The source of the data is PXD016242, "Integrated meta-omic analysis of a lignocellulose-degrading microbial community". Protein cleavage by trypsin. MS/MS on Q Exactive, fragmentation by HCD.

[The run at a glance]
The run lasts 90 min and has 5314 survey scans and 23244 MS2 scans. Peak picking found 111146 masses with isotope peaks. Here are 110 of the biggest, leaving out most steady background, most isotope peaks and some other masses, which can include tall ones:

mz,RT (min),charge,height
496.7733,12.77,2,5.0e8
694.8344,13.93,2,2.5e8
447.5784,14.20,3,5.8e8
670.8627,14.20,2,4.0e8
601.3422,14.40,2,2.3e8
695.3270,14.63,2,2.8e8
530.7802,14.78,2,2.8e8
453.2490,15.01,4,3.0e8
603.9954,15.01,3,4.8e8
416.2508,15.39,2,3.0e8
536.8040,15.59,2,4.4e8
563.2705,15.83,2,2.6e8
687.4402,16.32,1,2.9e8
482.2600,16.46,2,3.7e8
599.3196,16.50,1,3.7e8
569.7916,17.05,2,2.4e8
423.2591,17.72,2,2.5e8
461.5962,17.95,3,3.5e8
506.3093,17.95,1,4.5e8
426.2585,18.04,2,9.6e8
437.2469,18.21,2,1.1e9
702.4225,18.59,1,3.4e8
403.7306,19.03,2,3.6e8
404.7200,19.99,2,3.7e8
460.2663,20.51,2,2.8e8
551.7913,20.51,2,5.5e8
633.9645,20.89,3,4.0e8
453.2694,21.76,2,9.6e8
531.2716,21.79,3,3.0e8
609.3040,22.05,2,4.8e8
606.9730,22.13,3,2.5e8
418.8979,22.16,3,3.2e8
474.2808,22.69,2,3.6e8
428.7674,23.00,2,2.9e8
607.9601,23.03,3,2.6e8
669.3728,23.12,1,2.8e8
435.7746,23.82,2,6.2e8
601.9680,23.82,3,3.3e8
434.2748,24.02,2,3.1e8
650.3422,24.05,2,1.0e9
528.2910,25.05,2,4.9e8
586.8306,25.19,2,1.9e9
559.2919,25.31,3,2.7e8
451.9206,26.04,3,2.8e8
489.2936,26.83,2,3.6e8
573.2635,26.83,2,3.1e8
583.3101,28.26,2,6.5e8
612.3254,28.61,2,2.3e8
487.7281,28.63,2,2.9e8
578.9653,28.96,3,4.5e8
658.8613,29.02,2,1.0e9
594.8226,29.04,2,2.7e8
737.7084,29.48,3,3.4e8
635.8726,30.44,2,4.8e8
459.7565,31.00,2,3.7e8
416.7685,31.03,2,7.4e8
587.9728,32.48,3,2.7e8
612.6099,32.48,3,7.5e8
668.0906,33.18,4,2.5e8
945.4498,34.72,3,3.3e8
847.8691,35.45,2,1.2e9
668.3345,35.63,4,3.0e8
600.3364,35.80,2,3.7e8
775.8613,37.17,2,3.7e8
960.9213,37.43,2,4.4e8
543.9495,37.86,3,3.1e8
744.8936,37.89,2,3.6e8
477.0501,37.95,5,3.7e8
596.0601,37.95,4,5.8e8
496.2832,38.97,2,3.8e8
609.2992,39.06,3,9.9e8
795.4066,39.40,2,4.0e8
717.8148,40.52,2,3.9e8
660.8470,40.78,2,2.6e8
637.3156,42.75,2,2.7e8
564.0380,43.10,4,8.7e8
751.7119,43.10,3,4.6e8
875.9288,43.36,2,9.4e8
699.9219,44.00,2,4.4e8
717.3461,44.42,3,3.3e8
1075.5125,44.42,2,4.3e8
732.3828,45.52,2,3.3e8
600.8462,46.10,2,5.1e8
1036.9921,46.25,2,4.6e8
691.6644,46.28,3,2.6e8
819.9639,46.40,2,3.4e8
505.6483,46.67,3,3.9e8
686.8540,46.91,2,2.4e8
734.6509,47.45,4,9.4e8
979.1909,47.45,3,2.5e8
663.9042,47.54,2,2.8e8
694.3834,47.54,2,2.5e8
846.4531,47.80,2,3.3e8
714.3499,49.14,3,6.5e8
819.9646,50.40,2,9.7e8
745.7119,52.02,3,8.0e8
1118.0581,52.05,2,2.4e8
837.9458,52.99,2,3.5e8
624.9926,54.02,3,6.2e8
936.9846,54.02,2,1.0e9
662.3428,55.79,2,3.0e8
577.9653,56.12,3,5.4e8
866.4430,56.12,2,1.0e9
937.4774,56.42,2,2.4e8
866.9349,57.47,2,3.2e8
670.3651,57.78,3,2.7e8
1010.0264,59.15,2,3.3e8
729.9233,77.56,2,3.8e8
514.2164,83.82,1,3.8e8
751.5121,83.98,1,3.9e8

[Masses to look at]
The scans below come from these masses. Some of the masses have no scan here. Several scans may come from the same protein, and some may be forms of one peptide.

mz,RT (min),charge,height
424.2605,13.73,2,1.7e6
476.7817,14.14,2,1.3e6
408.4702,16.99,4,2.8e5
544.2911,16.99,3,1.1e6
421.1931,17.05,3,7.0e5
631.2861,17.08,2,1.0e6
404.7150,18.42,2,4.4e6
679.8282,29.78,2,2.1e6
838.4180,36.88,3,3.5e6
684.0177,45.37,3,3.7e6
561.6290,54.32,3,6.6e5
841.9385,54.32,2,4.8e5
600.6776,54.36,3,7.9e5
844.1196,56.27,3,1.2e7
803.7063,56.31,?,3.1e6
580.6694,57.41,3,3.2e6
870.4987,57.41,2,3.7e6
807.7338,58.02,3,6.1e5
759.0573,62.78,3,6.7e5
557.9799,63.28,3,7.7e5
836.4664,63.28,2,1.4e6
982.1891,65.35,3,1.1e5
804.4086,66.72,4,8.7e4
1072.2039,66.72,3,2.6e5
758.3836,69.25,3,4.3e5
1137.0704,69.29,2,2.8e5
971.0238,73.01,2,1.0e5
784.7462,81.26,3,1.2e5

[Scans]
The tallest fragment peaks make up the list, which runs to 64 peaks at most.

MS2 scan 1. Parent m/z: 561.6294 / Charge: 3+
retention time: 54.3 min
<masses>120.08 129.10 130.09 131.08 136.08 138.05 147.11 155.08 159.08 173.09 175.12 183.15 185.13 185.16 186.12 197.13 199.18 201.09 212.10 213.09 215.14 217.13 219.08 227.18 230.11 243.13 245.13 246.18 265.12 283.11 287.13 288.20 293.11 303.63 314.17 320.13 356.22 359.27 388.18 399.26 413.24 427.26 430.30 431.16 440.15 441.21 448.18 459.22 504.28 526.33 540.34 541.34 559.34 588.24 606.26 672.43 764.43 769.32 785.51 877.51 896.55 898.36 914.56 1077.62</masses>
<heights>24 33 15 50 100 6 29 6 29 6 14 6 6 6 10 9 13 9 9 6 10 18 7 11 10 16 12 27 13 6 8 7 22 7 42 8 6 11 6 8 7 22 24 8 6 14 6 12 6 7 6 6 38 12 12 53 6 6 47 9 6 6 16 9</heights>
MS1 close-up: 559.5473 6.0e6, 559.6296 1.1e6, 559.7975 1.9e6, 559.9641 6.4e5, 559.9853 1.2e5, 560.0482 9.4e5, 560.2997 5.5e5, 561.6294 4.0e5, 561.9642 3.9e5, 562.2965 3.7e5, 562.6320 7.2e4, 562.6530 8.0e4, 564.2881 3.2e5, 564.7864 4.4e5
Assigned peaks: 136.08 Y immonium, 672.43 y6, 131.08 a2, 785.51 y7, 314.17 internal LEA, 559.34 y5, 129.10 y1-H2O, 159.08 b2, 147.11 y1, 246.18 y2, 430.30 y4, 427.26 internal ILEA, 293.11 internal YE, 243.13 internal EI, 914.56 y8, 130.09 y1-NH3, 441.21 b5-H2O, 199.18 internal IL-CO, 265.12 internal YE-CO, 459.22 b5, 588.24 b6-H2O, 606.26 b6, 359.27 y3, 227.18 internal IL, 230.11 internal QT, 215.14 internal EI-CO, 212.10 internal QT-H2O, 201.09 internal EA, 1077.62 y9, 320.13 internal TAM[+15.9949], 287.13 b3, 219.08 internal AM[+15.9949], 413.24 internal EALV, 185.13 internal AL, 388.18 b4, 898.36 b8, 155.08 internal TA-H2O, 173.09 internal TA, 440.15 internal M[+15.9949]YE, 448.18 internal QTAM[+15.9949], 356.22 internal EIL, 896.55 y8-H2O, 541.34 y5-H2O, 769.32 b7
Sequences that fit:
1) SAQTAM[+15.9949]YEILEALVK: 0.99
Protein: Isoleucine--tRNA ligase (ileS, A3DDJ3, Acetivibrio thermocellus)

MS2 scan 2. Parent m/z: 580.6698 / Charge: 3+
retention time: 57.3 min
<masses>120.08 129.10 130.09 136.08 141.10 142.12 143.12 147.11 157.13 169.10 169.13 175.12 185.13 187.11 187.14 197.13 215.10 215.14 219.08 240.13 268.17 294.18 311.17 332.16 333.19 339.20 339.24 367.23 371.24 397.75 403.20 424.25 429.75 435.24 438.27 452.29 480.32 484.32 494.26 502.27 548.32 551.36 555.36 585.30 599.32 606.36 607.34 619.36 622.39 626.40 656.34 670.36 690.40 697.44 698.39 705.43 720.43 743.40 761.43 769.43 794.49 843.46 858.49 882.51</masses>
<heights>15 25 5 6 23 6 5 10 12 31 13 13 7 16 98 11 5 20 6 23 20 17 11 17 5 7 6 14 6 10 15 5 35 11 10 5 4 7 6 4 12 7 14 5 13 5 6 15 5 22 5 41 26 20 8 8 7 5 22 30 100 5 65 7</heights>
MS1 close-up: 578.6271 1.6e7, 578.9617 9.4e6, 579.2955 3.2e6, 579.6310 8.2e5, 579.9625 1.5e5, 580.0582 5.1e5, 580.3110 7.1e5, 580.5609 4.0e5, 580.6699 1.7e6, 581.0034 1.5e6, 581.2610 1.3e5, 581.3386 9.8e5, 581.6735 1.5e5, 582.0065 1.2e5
Assigned peaks: 794.49 y8-CH4SO, 858.49 y8, 670.36 b7, 429.75 y8²⁺, 769.43 b8, 690.40 y6, 240.13 internal PAA, 761.43 y7, 626.40 y6-CH4SO, 697.44 y7-CH4SO, 268.17 b3-CH4SO, 332.16 b3, 403.20 b4, 619.36 y5, 555.36 y5-CH4SO, 367.23 internal PVAV, 599.32 b6, 175.12 y1, 548.32 y4, 157.13 a2, 311.17 internal PAAA, 435.24 y3, 397.75 y8-CH4SO²⁺, 705.43 b8-CH4SO, 484.32 y4-CH4SO, 185.13 b2, 882.51 b9, 339.20 b4-CH4SO, 371.24 y3-CH4SO, 424.25 internal PAAAL, 606.36 b7-CH4SO, 480.32 internal PVAVL
Sequences that fit:
1) ALM[+15.9949]APVAVLPAAALLM[+15.9949]R: 0.99
Protein: PTS system, N-acetylglucosamine-specific IIBC subunit (TEPIRE1_1877, F4LX73, Tepidanaerobacter acetatoxydans)

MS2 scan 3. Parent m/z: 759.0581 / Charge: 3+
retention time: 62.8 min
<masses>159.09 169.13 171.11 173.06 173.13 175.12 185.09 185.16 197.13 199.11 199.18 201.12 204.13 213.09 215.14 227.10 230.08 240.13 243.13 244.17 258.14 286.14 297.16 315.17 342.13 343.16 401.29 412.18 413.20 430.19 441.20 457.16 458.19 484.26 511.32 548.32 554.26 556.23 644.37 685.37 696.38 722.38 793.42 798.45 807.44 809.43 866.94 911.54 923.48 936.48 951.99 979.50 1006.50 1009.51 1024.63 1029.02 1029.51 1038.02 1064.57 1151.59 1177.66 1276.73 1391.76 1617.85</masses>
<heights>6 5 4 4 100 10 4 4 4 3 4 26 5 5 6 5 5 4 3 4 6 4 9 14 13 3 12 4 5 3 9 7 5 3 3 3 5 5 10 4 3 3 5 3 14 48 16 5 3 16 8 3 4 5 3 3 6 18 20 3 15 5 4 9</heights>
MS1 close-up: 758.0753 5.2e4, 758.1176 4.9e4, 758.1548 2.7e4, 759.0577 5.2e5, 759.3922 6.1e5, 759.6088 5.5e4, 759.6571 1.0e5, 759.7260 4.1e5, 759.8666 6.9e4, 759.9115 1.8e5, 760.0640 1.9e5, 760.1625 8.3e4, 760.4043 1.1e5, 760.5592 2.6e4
Assigned peaks: 173.13 a2, 809.43 y14²⁺, 201.12 b2, 1064.57 y9, 1038.02 y19²⁺, 866.94 y15²⁺, 936.48 y8, 1177.66 y10, 807.44 y7, 342.13 internal DPE, 401.29 y3, 644.37 y6, 175.12 y1, 441.20 internal PEDV, 1617.85 y14, 951.99 y17²⁺, 457.16 internal DPED, 258.14 b3, 1029.51 y19-NH3²⁺, 230.08 internal GN[+0.9840]G, 1276.73 y11, 213.09 internal DP, 227.10 internal PE, 1009.51 y18²⁺, 173.06 internal GN[+0.9840], 1391.76 y12, 286.14 internal LGN[+0.9840], 171.11 internal LG, 240.13 b3-H2O, 412.18 b5-H2O, 185.09 internal DP-CO, 1029.02 y19-H2O²⁺, 696.38 y12²⁺, 923.48 y16²⁺, 430.19 b5, 199.11 internal PE-CO, 343.16 internal LGN[+0.9840]G
Sequences that fit:
1) SLGN[+0.9840]GIDPEDVIKEYGADILR: 0.90
Protein: Isoleucine--tRNA ligase (ileS, A3DDJ3, Acetivibrio thermocellus)

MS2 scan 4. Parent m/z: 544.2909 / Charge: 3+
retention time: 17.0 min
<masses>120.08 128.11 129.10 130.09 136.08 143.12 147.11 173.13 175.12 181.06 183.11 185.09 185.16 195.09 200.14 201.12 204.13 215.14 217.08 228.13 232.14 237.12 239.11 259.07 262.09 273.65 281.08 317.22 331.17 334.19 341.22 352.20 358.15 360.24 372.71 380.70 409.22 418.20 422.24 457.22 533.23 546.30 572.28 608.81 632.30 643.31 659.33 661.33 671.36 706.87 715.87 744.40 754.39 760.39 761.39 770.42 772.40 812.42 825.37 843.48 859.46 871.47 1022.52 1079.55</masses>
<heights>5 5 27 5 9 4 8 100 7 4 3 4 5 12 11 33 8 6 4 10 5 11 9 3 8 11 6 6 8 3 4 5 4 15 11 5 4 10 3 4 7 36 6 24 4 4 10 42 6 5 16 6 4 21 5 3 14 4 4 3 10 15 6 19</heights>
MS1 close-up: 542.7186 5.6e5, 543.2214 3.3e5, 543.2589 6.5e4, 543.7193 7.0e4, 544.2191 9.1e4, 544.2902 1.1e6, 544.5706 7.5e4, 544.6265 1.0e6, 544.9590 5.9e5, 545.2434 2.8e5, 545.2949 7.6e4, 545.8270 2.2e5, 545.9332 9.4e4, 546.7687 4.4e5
Assigned peaks: 173.13 a2, 661.33 y6, 546.30 y5, 201.12 b2, 129.10 y1-H2O, 608.81 y11²⁺, 760.39 y7, 1079.55 y10, 715.87 y13²⁺, 871.47 b8, 360.24 y3, 772.40 b7, 195.09 internal HG, 273.65 y5²⁺, 659.33 y12²⁺, 859.46 y8, 136.08 Y immonium, 239.11 internal TH, 147.11 y1, 331.17 y6²⁺, 1022.52 y9, 215.14 internal LT, 744.40 a7, 352.20 internal LTH, 130.09 y1-NH3, 380.70 y7²⁺, 706.87 y13-H2O²⁺, 643.31 y6-H2O, 358.15 internal HGY, 754.39 b7-H2O, 409.22 internal LTHG, 457.22 internal HGYV, 183.11 b2-H2O, 334.19 internal LTH-H2O, 843.48 a8
Sequences that fit:
1) TVLTHGYVVDGEGRK: 0.99
Protein: Isoleucine--tRNA ligase (ileS, A3DDJ3, Acetivibrio thermocellus)

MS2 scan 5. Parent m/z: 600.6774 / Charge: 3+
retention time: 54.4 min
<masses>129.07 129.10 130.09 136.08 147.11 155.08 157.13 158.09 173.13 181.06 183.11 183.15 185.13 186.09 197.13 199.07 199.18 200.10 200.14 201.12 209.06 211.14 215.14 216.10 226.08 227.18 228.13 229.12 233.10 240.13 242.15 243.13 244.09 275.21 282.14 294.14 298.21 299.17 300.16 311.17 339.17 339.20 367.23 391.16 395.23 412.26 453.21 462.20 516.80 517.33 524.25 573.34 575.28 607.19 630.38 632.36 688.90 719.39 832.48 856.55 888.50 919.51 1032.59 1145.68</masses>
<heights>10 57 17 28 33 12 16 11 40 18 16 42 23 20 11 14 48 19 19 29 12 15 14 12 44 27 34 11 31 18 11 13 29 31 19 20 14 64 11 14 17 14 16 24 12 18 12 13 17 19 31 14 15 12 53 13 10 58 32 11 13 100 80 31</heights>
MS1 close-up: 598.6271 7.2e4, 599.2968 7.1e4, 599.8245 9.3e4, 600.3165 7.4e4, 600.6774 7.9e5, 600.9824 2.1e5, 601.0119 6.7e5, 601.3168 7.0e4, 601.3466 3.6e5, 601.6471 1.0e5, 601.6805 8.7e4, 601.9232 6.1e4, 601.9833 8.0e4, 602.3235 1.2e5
Assigned peaks: 919.51 y8, 1032.59 y9, 299.17 internal LNA, 719.39 y6, 129.10 y1-H2O, 226.08 b2-H2O, 147.11 y1, 832.48 y7, 1145.68 y10, 524.25 b5-H2O, 275.21 y2, 244.09 b2, 517.33 y4, 412.26 internal LNAL, 130.09 y1-NH3, 339.17 b3-H2O, 516.80 y9²⁺, 298.21 internal ALI, 573.34 y10²⁺, 632.36 y5, 453.21 b4-H2O, 216.10 a2
Sequences that fit:
1) ENLNALILSISDLEKK: 0.99
Protein: Efflux transporter, RND family, MFP subunit (Cthe_1762, A3DGA4, Acetivibrio thermocellus)

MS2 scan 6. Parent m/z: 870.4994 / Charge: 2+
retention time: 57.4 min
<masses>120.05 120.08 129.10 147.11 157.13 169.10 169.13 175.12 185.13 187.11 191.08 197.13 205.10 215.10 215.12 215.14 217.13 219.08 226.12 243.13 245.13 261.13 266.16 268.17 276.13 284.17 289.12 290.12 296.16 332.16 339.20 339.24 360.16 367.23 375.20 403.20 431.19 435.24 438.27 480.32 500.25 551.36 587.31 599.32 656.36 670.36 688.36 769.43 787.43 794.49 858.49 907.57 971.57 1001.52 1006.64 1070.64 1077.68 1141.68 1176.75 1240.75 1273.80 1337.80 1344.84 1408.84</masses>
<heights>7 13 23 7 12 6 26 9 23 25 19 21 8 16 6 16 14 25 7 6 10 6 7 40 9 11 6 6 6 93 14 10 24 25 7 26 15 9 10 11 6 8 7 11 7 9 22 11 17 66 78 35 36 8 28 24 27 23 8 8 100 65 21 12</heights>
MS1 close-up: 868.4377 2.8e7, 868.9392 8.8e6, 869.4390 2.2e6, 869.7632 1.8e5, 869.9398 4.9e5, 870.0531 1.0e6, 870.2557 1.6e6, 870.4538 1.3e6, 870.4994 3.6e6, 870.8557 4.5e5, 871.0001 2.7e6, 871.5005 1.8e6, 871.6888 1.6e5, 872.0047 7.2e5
Same neutral mass as scan 2, in a different charge state and at about the same time. The peaks in common include that scan's b3, b4, b6, b7, b8, y1, y3 and y8.
Assigned peaks: 1273.80 y13-CH4SO, 332.16 b3, 858.49 y8, 794.49 y8-CH4SO, 1337.80 y13, 268.17 b3-CH4SO, 971.57 y9, 907.57 y9-CH4SO, 1006.64 y10-CH4SO, 1077.68 y11-CH4SO, 403.20 b4, 367.23 internal PVAV, 1070.64 y10, 1141.68 y11, 185.13 b2, 1344.84 y14-CH4SO, 339.20 b4-CH4SO, 1408.84 y14, 157.13 a2, 599.32 b6, 480.32 internal PVAVL, 769.43 b8, 670.36 b7, 175.12 y1, 435.24 y3, 1176.75 y12-CH4SO, 1240.75 y12, 375.20 a4, 500.25 b5
Sequences that fit:
1) ALM[+15.9949]APVAVLPAAALLM[+15.9949]R: 0.99
Protein: PTS system, N-acetylglucosamine-specific IIBC subunit (TEPIRE1_1877, F4LX73, Tepidanaerobacter acetatoxydans)

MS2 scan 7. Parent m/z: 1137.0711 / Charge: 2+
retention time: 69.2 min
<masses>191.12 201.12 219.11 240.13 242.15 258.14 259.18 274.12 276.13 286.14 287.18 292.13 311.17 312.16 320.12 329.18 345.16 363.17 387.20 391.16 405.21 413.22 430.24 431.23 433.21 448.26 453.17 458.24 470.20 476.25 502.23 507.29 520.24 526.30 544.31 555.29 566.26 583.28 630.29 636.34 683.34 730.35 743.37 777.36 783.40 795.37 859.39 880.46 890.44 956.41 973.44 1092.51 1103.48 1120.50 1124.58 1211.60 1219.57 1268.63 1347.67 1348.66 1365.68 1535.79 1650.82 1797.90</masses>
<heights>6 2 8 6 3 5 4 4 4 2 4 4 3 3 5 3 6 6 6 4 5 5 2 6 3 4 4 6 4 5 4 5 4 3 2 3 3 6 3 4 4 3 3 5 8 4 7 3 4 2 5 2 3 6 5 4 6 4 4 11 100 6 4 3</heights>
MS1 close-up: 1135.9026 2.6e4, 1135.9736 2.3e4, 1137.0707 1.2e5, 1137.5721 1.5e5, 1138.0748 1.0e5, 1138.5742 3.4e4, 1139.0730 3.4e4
Assigned peaks: 1365.68 y13, 1348.66 y13-NH3, 783.40 y6, 219.11 b2, 1535.79 y15, 345.16 b4-H2O, 458.24 b5-H2O, 363.17 b4, 191.12 a2, 240.13 internal GSL-H2O, 507.29 y4, 777.36 b8-H2O, 476.25 b5, 320.12 internal FDG, 405.21 internal FGSL, 1124.58 y10, 258.14 internal GSL, 448.26 a5, 1650.82 y16, 391.16 internal FEN, 890.44 b9-H2O, 795.37 b8, 274.12 internal FGS-H2O, 292.13 internal FGS, 636.34 y5, 1268.63 y12, 1211.60 y11, 1347.67 y13-H2O, 683.34 y13²⁺, 276.13 b3, 470.20 internal PGSGGN, 433.21 internal LFDG, 1797.90 y17, 201.12 internal SL, 286.14 internal DGI
Sequences that fit:
1) AFGSLFDGIPGSGGNLFENFVK: 0.99
Protein: Radical SAM domain protein (Cthe_3076, A3DJZ3, Acetivibrio thermocellus)

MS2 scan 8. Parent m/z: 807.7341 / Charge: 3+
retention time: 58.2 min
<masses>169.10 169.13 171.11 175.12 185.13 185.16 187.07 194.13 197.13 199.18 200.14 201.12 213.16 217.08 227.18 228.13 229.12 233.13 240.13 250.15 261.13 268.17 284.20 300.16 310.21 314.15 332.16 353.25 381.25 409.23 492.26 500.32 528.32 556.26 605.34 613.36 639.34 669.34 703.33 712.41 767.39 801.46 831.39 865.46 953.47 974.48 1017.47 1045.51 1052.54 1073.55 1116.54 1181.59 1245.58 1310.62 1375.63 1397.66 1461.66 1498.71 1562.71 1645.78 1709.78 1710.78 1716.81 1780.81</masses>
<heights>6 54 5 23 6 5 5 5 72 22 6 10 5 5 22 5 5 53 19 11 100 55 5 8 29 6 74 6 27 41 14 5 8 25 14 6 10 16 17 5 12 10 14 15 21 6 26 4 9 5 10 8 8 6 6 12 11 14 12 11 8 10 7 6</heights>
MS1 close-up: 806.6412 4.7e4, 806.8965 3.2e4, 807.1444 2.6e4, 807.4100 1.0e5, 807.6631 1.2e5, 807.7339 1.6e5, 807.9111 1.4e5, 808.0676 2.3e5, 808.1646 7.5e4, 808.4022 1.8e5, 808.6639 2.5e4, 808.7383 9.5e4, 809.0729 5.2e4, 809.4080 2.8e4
Assigned peaks: 261.13 b2, 332.16 b3, 197.13 b2-CH4SO, 268.17 b3-CH4SO, 233.13 a2, 409.23 y3, 310.21 internal PVL, 381.25 internal LAPV, 1017.47 y7, 175.12 y1, 953.47 y7-CH4SO, 703.33 y5, 1498.71 y12-CH4SO, 831.39 y6, 1562.71 y12, 767.39 y6-CH4SO, 1397.66 y11-CH4SO, 1645.78 y13-CH4SO, 1461.66 y11, 201.12 internal EV-CO, 1116.54 y8, 639.34 y5-CH4SO, 1710.78 y13 isotope, 1052.54 y8-CH4SO, 1709.78 y13, 1181.59 y9-CH4SO, 528.32 internal PVLAF, 1245.58 y9, 1716.81 y14-CH4SO, 169.10 internal AP, 185.13 internal LA, 314.15 b3-H2O, 1780.81 y14, 1310.62 y10-CH4SO, 229.12 internal EV, 185.16 internal VL-CO, 284.20 internal VLA, 213.16 internal VL, 712.41 b7, 217.08 internal SE, 1045.51 y17²⁺
Sequences that fit:
1) M[+15.9949]LAPVLAFTSEEVWQFM[+15.9949]PHR: 0.99
Protein: Isoleucine--tRNA ligase (ileS, A3DDJ3, Acetivibrio thermocellus)

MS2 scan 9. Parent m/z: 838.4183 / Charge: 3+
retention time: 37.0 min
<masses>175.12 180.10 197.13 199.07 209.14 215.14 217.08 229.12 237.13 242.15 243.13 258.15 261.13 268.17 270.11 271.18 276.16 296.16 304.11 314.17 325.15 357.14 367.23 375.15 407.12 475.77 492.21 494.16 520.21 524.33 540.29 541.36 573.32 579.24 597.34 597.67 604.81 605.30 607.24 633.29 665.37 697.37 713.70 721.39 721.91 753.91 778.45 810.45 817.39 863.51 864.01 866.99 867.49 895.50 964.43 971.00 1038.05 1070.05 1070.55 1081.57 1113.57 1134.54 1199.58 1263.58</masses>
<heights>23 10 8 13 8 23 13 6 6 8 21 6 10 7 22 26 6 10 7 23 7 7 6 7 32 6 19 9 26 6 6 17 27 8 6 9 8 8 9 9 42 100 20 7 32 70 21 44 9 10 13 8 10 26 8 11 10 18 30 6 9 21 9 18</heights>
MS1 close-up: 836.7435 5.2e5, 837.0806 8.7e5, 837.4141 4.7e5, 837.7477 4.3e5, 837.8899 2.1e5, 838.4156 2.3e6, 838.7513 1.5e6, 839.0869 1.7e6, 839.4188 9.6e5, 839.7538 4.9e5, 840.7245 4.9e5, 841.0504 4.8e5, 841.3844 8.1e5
Assigned peaks: none
Sequences that fit: unassigned

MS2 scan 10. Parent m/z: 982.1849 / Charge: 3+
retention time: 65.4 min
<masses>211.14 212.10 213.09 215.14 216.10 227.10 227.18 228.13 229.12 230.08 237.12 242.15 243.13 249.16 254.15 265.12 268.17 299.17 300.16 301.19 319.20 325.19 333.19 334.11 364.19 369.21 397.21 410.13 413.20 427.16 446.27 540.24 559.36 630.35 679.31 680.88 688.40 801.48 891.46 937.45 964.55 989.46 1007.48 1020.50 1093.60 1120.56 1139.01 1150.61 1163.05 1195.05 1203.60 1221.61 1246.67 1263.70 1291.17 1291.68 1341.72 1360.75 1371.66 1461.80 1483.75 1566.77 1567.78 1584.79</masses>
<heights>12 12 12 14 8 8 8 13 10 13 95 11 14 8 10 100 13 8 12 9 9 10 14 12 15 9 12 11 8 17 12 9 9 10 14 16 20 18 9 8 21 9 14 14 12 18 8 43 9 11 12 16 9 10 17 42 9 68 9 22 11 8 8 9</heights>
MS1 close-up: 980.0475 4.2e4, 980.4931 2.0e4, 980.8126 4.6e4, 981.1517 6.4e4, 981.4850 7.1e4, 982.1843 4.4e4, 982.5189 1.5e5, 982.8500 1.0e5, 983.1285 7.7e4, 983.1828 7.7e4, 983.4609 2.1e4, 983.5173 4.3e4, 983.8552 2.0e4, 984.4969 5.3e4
Assigned peaks: none
Sequences that fit: none found

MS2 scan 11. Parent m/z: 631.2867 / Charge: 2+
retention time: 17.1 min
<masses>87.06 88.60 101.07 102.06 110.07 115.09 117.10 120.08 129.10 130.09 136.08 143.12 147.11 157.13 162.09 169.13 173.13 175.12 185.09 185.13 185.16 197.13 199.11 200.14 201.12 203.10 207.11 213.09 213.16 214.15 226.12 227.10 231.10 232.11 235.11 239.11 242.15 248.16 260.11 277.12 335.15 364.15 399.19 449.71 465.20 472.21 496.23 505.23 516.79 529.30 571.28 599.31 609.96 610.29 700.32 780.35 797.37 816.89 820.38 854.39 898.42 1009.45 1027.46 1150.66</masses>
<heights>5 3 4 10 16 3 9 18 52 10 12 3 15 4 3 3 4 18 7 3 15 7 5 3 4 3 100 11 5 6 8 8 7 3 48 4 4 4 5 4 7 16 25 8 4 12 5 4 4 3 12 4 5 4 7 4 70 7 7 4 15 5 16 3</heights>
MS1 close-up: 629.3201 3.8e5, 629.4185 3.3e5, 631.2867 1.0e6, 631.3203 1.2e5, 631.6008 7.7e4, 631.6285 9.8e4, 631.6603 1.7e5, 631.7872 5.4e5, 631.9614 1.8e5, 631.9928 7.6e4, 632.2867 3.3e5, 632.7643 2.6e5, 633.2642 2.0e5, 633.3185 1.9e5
Assigned peaks: 207.11 a2, 797.37 y6, 235.11 b2, 399.19 y6²⁺, 120.08 F immonium, 175.12 y1, 110.07 H immonium, 364.15 b3, 1027.46 y8, 898.42 y7, 472.21 y3, 571.28 y4, 213.09 internal ET-H2O, 102.06 E immonium, 449.71 y7²⁺, 227.10 internal PE, 700.32 y5, 335.15 y2, 231.10 internal ET, 199.11 internal TP, 1009.45 y8-H2O, 465.20 b4, 780.35 y6-NH3, 277.12 internal FE, 505.23 y8-H2O²⁺, 203.10 internal ET-CO
Sequences that fit:
1) SFETPEVHC[+57.0215]R: 0.99
Protein: Radical SAM domain protein (Cthe_3076, A3DJZ3, Acetivibrio thermocellus)

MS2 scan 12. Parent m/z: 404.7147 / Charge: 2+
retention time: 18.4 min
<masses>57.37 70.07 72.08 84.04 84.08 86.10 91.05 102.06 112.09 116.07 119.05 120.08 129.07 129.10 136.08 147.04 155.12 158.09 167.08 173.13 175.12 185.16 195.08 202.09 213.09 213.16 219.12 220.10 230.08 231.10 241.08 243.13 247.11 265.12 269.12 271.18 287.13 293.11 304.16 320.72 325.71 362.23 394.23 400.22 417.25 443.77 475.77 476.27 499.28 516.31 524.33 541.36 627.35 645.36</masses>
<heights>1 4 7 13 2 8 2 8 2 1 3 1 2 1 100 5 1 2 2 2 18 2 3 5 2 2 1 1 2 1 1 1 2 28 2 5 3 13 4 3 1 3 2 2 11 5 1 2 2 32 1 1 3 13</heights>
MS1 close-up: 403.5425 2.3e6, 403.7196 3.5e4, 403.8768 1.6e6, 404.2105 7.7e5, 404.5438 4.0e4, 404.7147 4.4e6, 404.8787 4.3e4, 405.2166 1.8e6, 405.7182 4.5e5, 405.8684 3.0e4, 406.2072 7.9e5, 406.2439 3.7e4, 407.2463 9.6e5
Assigned peaks: none
Sequences that fit: no reliable match

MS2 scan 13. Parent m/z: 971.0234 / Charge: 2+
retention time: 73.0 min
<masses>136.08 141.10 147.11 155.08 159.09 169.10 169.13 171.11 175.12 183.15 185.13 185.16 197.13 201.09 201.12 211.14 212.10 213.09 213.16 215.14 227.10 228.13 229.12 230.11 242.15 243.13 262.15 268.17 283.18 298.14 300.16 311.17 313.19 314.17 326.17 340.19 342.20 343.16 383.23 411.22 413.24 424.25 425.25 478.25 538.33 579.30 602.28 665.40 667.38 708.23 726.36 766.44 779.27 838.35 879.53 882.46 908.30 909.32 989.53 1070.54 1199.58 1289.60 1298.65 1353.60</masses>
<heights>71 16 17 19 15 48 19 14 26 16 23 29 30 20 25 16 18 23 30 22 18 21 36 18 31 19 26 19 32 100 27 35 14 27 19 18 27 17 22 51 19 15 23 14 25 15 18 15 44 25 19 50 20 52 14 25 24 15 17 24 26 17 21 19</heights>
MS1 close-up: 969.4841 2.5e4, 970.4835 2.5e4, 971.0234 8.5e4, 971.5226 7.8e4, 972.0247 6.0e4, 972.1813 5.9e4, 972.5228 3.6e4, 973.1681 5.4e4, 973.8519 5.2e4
Assigned peaks: none
Sequences that fit: unknown

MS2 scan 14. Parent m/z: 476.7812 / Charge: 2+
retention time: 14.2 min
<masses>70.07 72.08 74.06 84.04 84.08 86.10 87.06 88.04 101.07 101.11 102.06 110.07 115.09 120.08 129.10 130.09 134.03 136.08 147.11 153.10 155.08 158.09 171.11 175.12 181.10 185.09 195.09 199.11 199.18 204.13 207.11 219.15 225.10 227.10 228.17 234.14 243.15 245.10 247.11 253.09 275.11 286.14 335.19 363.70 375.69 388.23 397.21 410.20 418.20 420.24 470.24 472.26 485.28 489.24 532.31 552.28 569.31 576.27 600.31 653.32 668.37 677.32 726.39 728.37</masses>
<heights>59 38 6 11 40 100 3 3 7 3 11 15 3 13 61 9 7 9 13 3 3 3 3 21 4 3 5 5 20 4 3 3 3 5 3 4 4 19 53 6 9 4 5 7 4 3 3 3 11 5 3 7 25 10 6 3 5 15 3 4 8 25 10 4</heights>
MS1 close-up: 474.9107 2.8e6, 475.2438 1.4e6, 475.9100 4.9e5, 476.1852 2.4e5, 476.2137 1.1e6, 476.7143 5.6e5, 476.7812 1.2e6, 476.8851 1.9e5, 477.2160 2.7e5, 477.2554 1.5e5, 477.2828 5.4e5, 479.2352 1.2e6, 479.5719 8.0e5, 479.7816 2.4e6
Assigned peaks: 86.10 L/I immonium, 129.10 y1-H2O, 84.08 K-NH3 immonium, 199.18 a2, 110.07 H immonium, 147.11 y1, 726.39 y7, 130.09 y1-NH3, 363.70 y7²⁺, 532.31 y5, 420.24 y8²⁺, 335.19 y6²⁺, 101.11 K immonium, 87.06 N immonium
Sequences that fit:
1) IIGHSLNAK: 0.70
Protein: Isoleucine--tRNA ligase (ileS, A3DDJ3, Acetivibrio thermocellus), if the peptide is right
Another precursor seems to contribute: KVPM[+15.9949]PEQDPNVR, charge 3, m/z 475.91; its peaks: 175.12 y1, 228.17 b2, 388.23 y3, 472.26 b4, 485.28 y4, 600.31 y5, 728.37 y6

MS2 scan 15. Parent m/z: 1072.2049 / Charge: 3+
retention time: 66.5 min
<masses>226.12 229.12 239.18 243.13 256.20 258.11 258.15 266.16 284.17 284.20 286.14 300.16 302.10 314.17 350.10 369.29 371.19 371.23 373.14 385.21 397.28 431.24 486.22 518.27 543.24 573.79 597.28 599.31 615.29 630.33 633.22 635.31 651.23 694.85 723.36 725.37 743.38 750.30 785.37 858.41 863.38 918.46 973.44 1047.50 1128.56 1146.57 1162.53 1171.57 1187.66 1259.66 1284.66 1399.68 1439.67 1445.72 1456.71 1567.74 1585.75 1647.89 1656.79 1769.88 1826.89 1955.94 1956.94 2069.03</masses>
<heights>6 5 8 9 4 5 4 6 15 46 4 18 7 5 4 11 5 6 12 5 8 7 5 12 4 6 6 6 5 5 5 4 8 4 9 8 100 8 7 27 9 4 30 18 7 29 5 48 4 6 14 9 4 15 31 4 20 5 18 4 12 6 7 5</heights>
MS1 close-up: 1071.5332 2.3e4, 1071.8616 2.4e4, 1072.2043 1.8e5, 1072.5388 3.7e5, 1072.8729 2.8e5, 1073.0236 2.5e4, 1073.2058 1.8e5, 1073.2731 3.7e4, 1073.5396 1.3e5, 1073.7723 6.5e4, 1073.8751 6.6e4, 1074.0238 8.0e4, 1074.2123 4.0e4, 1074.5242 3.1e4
Assigned peaks: 743.38 y6, 1171.57 y10, 284.20 b3, 1456.71 y13, 973.44 y8, 1146.57 b11, 858.41 y7, 1585.75 y14, 300.16 internal AEV, 1656.79 y15, 1047.50 b10, 1445.72 b14, 284.17 y2, 1284.66 y11, 1826.89 y17, 518.27 y4, 373.14 internal AEGD, 369.29 a4, 1399.68 y12, 243.13 internal LE, 725.37 y6-H2O, 397.28 b4, 1956.94 y18 isotope, 1128.56 b11-H2O, 431.24 y3, 302.10 internal EGD, 266.16 y2-H2O, 226.12 internal PQ, 1259.66 b12, 597.28 internal PQSFH, 371.23 internal GIIS, 1955.94 y18, 2069.03 y19, 314.17 internal LAE, 385.21 internal GDIV, 229.12 internal EV, 371.19 internal EGLA, 258.11 internal AEG, 286.14 internal GDI, 1439.67 y13-NH3, 1567.74 y14-H2O, 918.46 b9, 256.20 a3, 350.10 internal SDM[+15.9949], 1769.88 y16
Sequences that fit:
1) LGIISDM[+15.9949]TAEVLEGLAEGDIVVDDPQSFHK: 0.99
Protein: Efflux transporter, RND family, MFP subunit (Cthe_1762, A3DGA4, Acetivibrio thermocellus)

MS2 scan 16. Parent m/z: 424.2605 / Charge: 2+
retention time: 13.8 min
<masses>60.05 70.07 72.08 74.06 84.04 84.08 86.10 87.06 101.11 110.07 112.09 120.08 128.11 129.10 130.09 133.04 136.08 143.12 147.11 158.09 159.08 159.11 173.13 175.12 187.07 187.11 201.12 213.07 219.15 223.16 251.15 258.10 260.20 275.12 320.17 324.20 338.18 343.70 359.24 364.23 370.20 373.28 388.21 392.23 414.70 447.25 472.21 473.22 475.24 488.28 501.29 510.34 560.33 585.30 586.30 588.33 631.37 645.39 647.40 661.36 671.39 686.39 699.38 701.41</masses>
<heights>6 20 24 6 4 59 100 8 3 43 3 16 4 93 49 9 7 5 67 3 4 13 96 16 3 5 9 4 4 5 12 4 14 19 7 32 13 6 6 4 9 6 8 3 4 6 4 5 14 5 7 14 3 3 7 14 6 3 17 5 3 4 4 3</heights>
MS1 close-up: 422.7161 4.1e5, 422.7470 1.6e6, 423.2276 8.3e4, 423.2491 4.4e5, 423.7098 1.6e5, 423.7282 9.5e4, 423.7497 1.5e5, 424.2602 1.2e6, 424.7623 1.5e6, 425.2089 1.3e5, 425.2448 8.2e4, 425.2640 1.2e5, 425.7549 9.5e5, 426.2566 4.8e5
Assigned peaks: 86.10 L/I immonium, 173.13 a2, 129.10 y1-H2O, 147.11 y1, 84.08 K-NH3 immonium, 130.09 y1-NH3, 110.07 H immonium, 324.20 y5²⁺, 275.12 internal HH, 647.40 y5, 260.20 y2, 510.34 y4, 475.24 b4, 588.33 b5, 338.18 b3, 251.15 internal IH, 201.12 b2, 388.21 internal IHH, 501.29 internal IHHL, 320.17 b3-H2O, 447.25 a4, 373.28 y3, 60.05 a1, 223.16 internal IH-CO, 364.23 internal HLL, 101.11 K immonium, 560.33 a5, 701.41 b6
Sequences that fit:
1) SIHHLLK: 0.98
Protein: Radical SAM domain protein (Cthe_3076, A3DJZ3, Acetivibrio thermocellus)

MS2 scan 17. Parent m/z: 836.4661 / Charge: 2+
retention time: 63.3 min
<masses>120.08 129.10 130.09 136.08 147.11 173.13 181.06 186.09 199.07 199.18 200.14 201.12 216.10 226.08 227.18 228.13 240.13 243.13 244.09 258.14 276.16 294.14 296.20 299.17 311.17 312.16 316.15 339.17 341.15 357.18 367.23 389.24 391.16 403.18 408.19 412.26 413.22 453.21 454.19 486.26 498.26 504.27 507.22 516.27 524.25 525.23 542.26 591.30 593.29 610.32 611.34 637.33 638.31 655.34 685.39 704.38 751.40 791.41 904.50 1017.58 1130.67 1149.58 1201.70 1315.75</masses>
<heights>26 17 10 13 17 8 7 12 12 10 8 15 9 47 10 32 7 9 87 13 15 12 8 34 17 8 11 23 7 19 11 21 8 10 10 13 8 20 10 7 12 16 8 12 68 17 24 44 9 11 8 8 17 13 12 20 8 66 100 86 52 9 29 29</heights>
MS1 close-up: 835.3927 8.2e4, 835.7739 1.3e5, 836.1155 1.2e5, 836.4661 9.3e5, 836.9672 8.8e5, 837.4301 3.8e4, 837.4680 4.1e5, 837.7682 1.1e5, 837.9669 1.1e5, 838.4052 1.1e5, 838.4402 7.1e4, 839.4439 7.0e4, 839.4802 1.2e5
Relative to scan 5, the neutral mass is about 128.09 Da lighter. Recurring here: scan 5's b2 and y1. Shifted by that mass: that scan's y4 to 389.24 (y3 here), y5 to 504.27 (y4 here), y6 to 591.30 (y5 here), y7 to 704.38 (y6 here), y8 to 791.41 (y7 here).
Assigned peaks: 904.50 y8, 244.09 b2, 1017.58 y9, 524.25 b5-H2O, 791.41 y7, 1130.67 y10, 226.08 b2-H2O, 591.30 y5, 299.17 internal LNA, 228.13 internal NL, 1201.70 y11, 1315.75 y12, 542.26 b5, 339.17 b3-H2O, 389.24 y3, 453.21 b4-H2O, 704.38 y6, 357.18 b3, 129.10 y1-H2O, 147.11 y1, 638.31 b6-NH3, 525.23 b5-NH3, 504.27 y4, 276.16 y2, 201.12 internal LS, 258.14 y2-H2O, 655.34 b6, 412.26 internal LNAL, 186.09 internal NA, 316.15 internal ISD, 454.19 b4-NH3, 199.18 internal LI-CO, 403.18 internal SISD, 130.09 y1-NH3, 227.18 internal LI, 216.10 a2, 243.13 internal LE, 637.33 b6-H2O, 200.14 internal NL-CO, 751.40 b7-NH3, 173.13 internal LS-CO, 413.22 internal NLNA, 486.26 y4-H2O
Sequences that fit:
1) ENLNALILSISDLEK: 0.99
Protein: Efflux transporter, RND family, MFP subunit (Cthe_1762, A3DGA4, Acetivibrio thermocellus)

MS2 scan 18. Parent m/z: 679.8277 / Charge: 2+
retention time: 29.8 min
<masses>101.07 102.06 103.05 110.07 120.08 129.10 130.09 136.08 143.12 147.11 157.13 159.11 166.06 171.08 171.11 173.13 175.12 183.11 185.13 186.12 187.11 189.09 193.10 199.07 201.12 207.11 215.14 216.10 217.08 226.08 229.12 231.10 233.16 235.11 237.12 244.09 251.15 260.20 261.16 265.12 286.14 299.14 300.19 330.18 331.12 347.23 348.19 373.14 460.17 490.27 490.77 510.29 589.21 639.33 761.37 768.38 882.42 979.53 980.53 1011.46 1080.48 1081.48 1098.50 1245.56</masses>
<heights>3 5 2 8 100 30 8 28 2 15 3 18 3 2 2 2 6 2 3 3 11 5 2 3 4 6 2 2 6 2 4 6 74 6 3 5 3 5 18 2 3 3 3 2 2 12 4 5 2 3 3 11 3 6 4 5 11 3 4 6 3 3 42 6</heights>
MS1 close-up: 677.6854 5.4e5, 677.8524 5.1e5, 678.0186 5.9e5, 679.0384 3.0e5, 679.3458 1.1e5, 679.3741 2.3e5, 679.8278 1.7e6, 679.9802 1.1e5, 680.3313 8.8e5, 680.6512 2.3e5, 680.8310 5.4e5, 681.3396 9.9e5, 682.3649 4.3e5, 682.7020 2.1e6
Assigned peaks: 120.08 F immonium, 233.16 a2, 1098.50 y9, 129.10 y1-H2O, 136.08 Y immonium, 261.16 b2, 147.11 y1, 347.23 y3, 882.42 y7, 510.29 y4, 130.09 y1-NH3, 217.08 internal SE, 207.11 internal FS-CO, 639.33 y5, 1245.56 y10, 1011.46 y8, 235.11 internal FS, 189.09 internal SE-CO, 244.09 internal EN, 102.06 E immonium, 373.14 internal ENE, 260.20 y2, 768.38 y6, 348.19 b3, 201.12 internal SL, 1081.48 y9-H2O isotope, 1080.48 y9-H2O, 199.07 internal SE-H2O, 173.13 internal SL-CO, 331.12 internal SEN, 216.10 internal EN-CO, 460.17 internal SENE, 330.18 b3-H2O, 183.11 internal SL-H2O, 226.08 internal EN-H2O
Sequences that fit:
1) LFSENEEYSLK: 0.99
Protein: Radical SAM domain protein (Cthe_3076, A3DJZ3, Acetivibrio thermocellus)

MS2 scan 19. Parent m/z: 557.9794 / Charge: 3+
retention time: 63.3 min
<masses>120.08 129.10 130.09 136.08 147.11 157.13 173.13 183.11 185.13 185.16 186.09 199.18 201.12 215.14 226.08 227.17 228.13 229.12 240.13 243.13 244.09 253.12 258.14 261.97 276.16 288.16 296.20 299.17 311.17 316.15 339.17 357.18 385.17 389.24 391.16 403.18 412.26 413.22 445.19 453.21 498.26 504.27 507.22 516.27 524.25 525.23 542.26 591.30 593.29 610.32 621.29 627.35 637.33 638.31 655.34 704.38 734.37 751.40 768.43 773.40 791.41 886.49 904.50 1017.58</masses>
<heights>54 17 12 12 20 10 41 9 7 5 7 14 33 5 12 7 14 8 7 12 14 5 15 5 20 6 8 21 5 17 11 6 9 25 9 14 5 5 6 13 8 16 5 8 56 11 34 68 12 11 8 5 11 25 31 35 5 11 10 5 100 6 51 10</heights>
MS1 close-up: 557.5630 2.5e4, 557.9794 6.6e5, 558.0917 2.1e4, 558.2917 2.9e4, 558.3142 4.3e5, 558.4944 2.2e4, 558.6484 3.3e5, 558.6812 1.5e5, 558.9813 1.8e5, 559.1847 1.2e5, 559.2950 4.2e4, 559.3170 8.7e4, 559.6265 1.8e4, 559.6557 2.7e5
Same neutral mass as scan 17, in a different charge state and at about the same time. Recurring here: scan 17's y2, y3, y4, y5, y6, y7, y8 and y9.
Assigned peaks: 791.41 y7, 591.30 y5, 524.25 b5-H2O, 904.50 y8, 173.13 internal LS-CO, 704.38 y6, 542.26 b5, 201.12 internal LS, 655.34 b6, 638.31 b6-NH3, 389.24 y3, 299.17 internal LNA, 147.11 y1, 276.16 y2, 129.10 y1-H2O, 316.15 internal ISD, 504.27 y4, 258.14 y2-H2O, 244.09 b2, 403.18 internal SISD, 228.13 internal NL, 199.18 internal LI-CO, 453.21 b4-H2O, 226.08 b2-H2O, 243.13 internal LE, 130.09 y1-NH3, 525.23 b5-NH3, 637.33 b6-H2O, 751.40 b7-NH3, 339.17 b3-H2O, 157.13 internal AL-CO, 768.43 b7, 1017.58 y9, 183.11 internal LS-H2O, 229.12 internal DL, 185.13 internal AL, 227.17 internal LI, 186.09 internal NA, 886.49 y8-H2O, 288.16 internal SIS, 357.18 b3, 445.19 internal SDLE, 413.22 internal NLNA, 412.26 internal LNAL, 773.40 y7-H2O, 215.14 internal LE-CO, 627.35 a6
Sequences that fit:
1) ENLNALILSISDLEK: 0.99
Protein: Efflux transporter, RND family, MFP subunit (Cthe_1762, A3DGA4, Acetivibrio thermocellus)

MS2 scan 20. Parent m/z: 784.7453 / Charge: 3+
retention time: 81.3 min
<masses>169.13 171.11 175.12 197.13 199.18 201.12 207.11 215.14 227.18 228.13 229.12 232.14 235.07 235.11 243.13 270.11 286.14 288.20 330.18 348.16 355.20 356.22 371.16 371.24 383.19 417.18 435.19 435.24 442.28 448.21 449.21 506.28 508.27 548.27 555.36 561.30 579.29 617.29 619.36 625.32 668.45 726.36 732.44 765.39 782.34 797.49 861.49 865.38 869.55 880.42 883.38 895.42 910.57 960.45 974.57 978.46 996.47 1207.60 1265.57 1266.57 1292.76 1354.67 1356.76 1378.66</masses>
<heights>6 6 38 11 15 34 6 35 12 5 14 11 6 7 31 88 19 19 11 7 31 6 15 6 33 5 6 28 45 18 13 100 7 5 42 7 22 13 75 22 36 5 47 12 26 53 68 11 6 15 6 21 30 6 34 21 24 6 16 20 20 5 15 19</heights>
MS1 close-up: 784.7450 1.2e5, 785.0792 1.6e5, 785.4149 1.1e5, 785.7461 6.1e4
Assigned peaks: 506.28 y4, 270.11 internal PGD, 619.36 y5, 861.49 y7, 797.49 y7-CH4SO, 732.44 y6, 442.28 y4-CH4SO, 555.36 y5-CH4SO, 175.12 y1, 668.45 y6-CH4SO, 215.14 internal IT, 974.57 y8, 201.12 b2, 383.19 internal PGDI, 243.13 internal IE, 910.57 y8-CH4SO, 435.24 y3, 782.34 b7, 996.47 b9, 625.32 internal PGDIIE, 978.46 b9-H2O, 895.42 b8, 1292.76 y12-CH4SO, 1266.57 b12 isotope, 288.20 y2, 1378.66 b13, 286.14 internal GDI, 1265.57 b12, 371.16 internal TPGD, 199.18 internal II-CO, 1356.76 y12, 229.12 internal DI, 449.21 internal SM[+15.9949]IT, 617.29 b6-H2O, 227.18 internal II, 197.13 internal IT-H2O, 330.18 b3-H2O, 235.11 internal SF, 348.16 internal FAE, 235.07 internal SM[+15.9949], 435.19 internal SFAE, 207.11 internal SF-CO, 371.24 y3-CH4SO, 356.22 internal IIE, 548.27 b5
Sequences that fit:
1) ISFAESM[+15.9949]ITPGDIIELLAM[+15.9949]IR: 0.99
Protein: Aspartyl/glutamyl-tRNA(Asn/Gln) amidotransferase subunit B (gatB, O27341, Methanothermobacter thermautotrophicus)

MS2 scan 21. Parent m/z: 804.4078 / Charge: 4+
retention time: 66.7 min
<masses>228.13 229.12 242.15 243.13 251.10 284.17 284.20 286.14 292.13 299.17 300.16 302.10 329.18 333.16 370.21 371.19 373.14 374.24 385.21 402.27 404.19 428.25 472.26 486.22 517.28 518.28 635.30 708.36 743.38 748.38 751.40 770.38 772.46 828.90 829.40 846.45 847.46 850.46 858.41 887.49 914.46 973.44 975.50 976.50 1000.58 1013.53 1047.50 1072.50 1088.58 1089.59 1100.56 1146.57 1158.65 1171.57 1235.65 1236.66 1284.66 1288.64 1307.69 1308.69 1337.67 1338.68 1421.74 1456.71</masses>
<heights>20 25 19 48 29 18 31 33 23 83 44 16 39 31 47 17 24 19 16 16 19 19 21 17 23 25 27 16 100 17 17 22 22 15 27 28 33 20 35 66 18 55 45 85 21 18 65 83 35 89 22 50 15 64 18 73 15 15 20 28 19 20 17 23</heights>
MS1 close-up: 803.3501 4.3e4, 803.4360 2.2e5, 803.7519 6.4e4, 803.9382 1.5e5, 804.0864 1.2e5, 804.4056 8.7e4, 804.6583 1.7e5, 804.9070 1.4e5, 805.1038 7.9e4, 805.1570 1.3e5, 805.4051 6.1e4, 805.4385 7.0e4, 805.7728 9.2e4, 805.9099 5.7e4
Same neutral mass as scan 15, at another charge and at about the same time. Shared peaks include scan 15's y2, y4, y6, y7, y8, y10, y11 and y13.
Assigned peaks: 743.38 y6, 1072.50 y9, 1047.50 b10, 1171.57 y10, 973.44 y8, 1146.57 b11, 300.16 internal AEV, 858.41 y7, 286.14 internal GDI, 284.20 b3, 829.40 y15²⁺ isotope, 518.28 y4, 373.14 internal AEGD, 1456.71 y13, 242.15 internal GLA, 284.17 y2, 371.19 internal EGLA, 302.10 internal EGD, 385.21 internal GDIV, 828.90 y15²⁺, 1284.66 y11
Sequences that fit:
1) LGIISDM[+15.9949]TAEVLEGLAEGDIVVDDPQSFHK: 0.90
Protein: Efflux transporter, RND family, MFP subunit (Cthe_1762, A3DGA4, Acetivibrio thermocellus)
Another precursor seems to contribute: TNLVVLVGEVTSTSYVDYVGVAK, charge 3, m/z 805.10; its peaks: 329.18 b3, 374.24 y4, 428.25 b4, 751.40 y7, 850.46 y8, 1013.53 y9, 1100.56 y10, 1288.64 y12

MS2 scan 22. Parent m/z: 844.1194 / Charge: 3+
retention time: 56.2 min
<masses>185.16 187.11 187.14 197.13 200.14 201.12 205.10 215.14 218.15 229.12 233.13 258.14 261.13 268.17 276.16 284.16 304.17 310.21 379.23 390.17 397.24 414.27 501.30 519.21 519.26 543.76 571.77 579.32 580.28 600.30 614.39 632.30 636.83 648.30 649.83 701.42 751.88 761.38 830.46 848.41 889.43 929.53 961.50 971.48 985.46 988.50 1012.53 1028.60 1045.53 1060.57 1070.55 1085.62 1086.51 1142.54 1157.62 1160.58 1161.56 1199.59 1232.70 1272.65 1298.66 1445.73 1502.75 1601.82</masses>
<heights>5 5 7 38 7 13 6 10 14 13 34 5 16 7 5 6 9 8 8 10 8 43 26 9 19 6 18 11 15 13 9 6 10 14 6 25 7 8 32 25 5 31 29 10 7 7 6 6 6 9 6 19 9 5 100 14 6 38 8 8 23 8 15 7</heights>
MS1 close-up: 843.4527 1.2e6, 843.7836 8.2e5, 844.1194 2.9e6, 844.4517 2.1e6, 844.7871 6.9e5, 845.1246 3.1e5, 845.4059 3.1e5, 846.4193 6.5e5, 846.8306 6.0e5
Assigned peaks: 414.27 y4, 197.13 b2-H2O, 1199.59 b11, 830.46 y8, 929.53 y9, 501.30 y5, 701.42 y7, 1298.66 b12, 1085.62 y11, 1502.75 b14, 218.15 y2, 201.12 y2-NH3, 600.30 b11²⁺, 229.12 internal VE, 215.14 b2, 971.48 b9, 614.39 y6, 304.17 internal VFG, 397.24 y4-NH3, 1445.73 b13, 1232.70 y12, 751.88 b14²⁺, 1601.82 b15, 187.14 a2, 268.17 internal PVA, 200.14 y2-H2O, 1070.55 b10, 284.16 internal SPV, 1028.60 y10, 649.83 b12²⁺, 205.10 internal FG
Sequences that fit:
1) ITGDAIREDVEVFGVVESISPVAK: 0.99
Protein: Efflux transporter, RND family, MFP subunit (Cthe_1762, A3DGA4, Acetivibrio thermocellus)

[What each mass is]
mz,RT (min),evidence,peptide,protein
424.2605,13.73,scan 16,SIHHLLK,Radical SAM domain protein (A3DJZ3)
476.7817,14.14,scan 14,IIGHSLNAK (uncertain),"ileS, if the peptide is right"
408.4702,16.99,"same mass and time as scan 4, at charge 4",TVLTHGYVVDGEGRK,ileS
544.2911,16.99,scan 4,TVLTHGYVVDGEGRK,ileS
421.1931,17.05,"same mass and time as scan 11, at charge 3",SFETPEVHC[+57.0215]R,Radical SAM domain protein (A3DJZ3)
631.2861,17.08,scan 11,SFETPEVHC[+57.0215]R,Radical SAM domain protein (A3DJZ3)
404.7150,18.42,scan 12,not assigned,-
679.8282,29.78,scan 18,LFSENEEYSLK,Radical SAM domain protein (A3DJZ3)
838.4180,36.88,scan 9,not assigned,-
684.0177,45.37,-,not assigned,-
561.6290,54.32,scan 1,SAQTAM[+15.9949]YEILEALVK,ileS
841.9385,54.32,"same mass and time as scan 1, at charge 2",SAQTAM[+15.9949]YEILEALVK,ileS
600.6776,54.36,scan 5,ENLNALILSISDLEKK,"Efflux transporter, RND family, MFP subunit (A3DGA4)"
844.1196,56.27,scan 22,ITGDAIREDVEVFGVVESISPVAK,"Efflux transporter, RND family, MFP subunit (A3DGA4)"
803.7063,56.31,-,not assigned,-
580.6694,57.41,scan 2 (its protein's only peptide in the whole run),ALM[+15.9949]APVAVLPAAALLM[+15.9949]R,"PTS system, N-acetylglucosamine-specific IIBC subunit (F4LX73) (rests on one peptide)"
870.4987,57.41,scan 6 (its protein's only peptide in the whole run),ALM[+15.9949]APVAVLPAAALLM[+15.9949]R,"PTS system, N-acetylglucosamine-specific IIBC subunit (F4LX73) (rests on one peptide)"
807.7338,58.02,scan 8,M[+15.9949]LAPVLAFTSEEVWQFM[+15.9949]PHR,ileS
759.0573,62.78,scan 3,SLGN[+0.9840]GIDPEDVIKEYGADILR,ileS
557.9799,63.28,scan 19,ENLNALILSISDLEK,"Efflux transporter, RND family, MFP subunit (A3DGA4)"
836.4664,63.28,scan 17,ENLNALILSISDLEK,"Efflux transporter, RND family, MFP subunit (A3DGA4)"
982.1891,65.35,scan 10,not assigned,-
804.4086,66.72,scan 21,LGIISDM[+15.9949]TAEVLEGLAEGDIVVDDPQSFHK,"Efflux transporter, RND family, MFP subunit (A3DGA4)"
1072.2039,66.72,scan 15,LGIISDM[+15.9949]TAEVLEGLAEGDIVVDDPQSFHK,"Efflux transporter, RND family, MFP subunit (A3DGA4)"
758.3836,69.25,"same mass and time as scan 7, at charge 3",AFGSLFDGIPGSGGNLFENFVK,Radical SAM domain protein (A3DJZ3)
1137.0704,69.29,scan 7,AFGSLFDGIPGSGGNLFENFVK,Radical SAM domain protein (A3DJZ3)
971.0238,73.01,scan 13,not assigned,-
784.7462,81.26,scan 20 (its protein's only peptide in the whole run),ISFAESM[+15.9949]ITPGDIIELLAM[+15.9949]IR,gatB (rests on one peptide)

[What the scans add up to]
- Scans 1, 3, 4 and 8: 4 peptides of Isoleucine--tRNA ligase (ileS, A3DDJ3, Acetivibrio thermocellus). These scans cover residues 588-602, 606-626 and 747-781 of its 931 residues. Scan 14 may belong here too.
- Scans 5, 15, 17, 19, 21 and 22: 4 peptides of Efflux transporter, RND family, MFP subunit (Cthe_1762, A3DGA4, Acetivibrio thermocellus). These scans cover residues 203-218, 282-305 and 383-412 of its 421 residues.
- Scans 7, 11, 16 and 18: 4 peptides of Radical SAM domain protein (Cthe_3076, A3DJZ3, Acetivibrio thermocellus). These scans cover residues 30-40, 45-51, 75-96 and 375-384 of its 430 residues.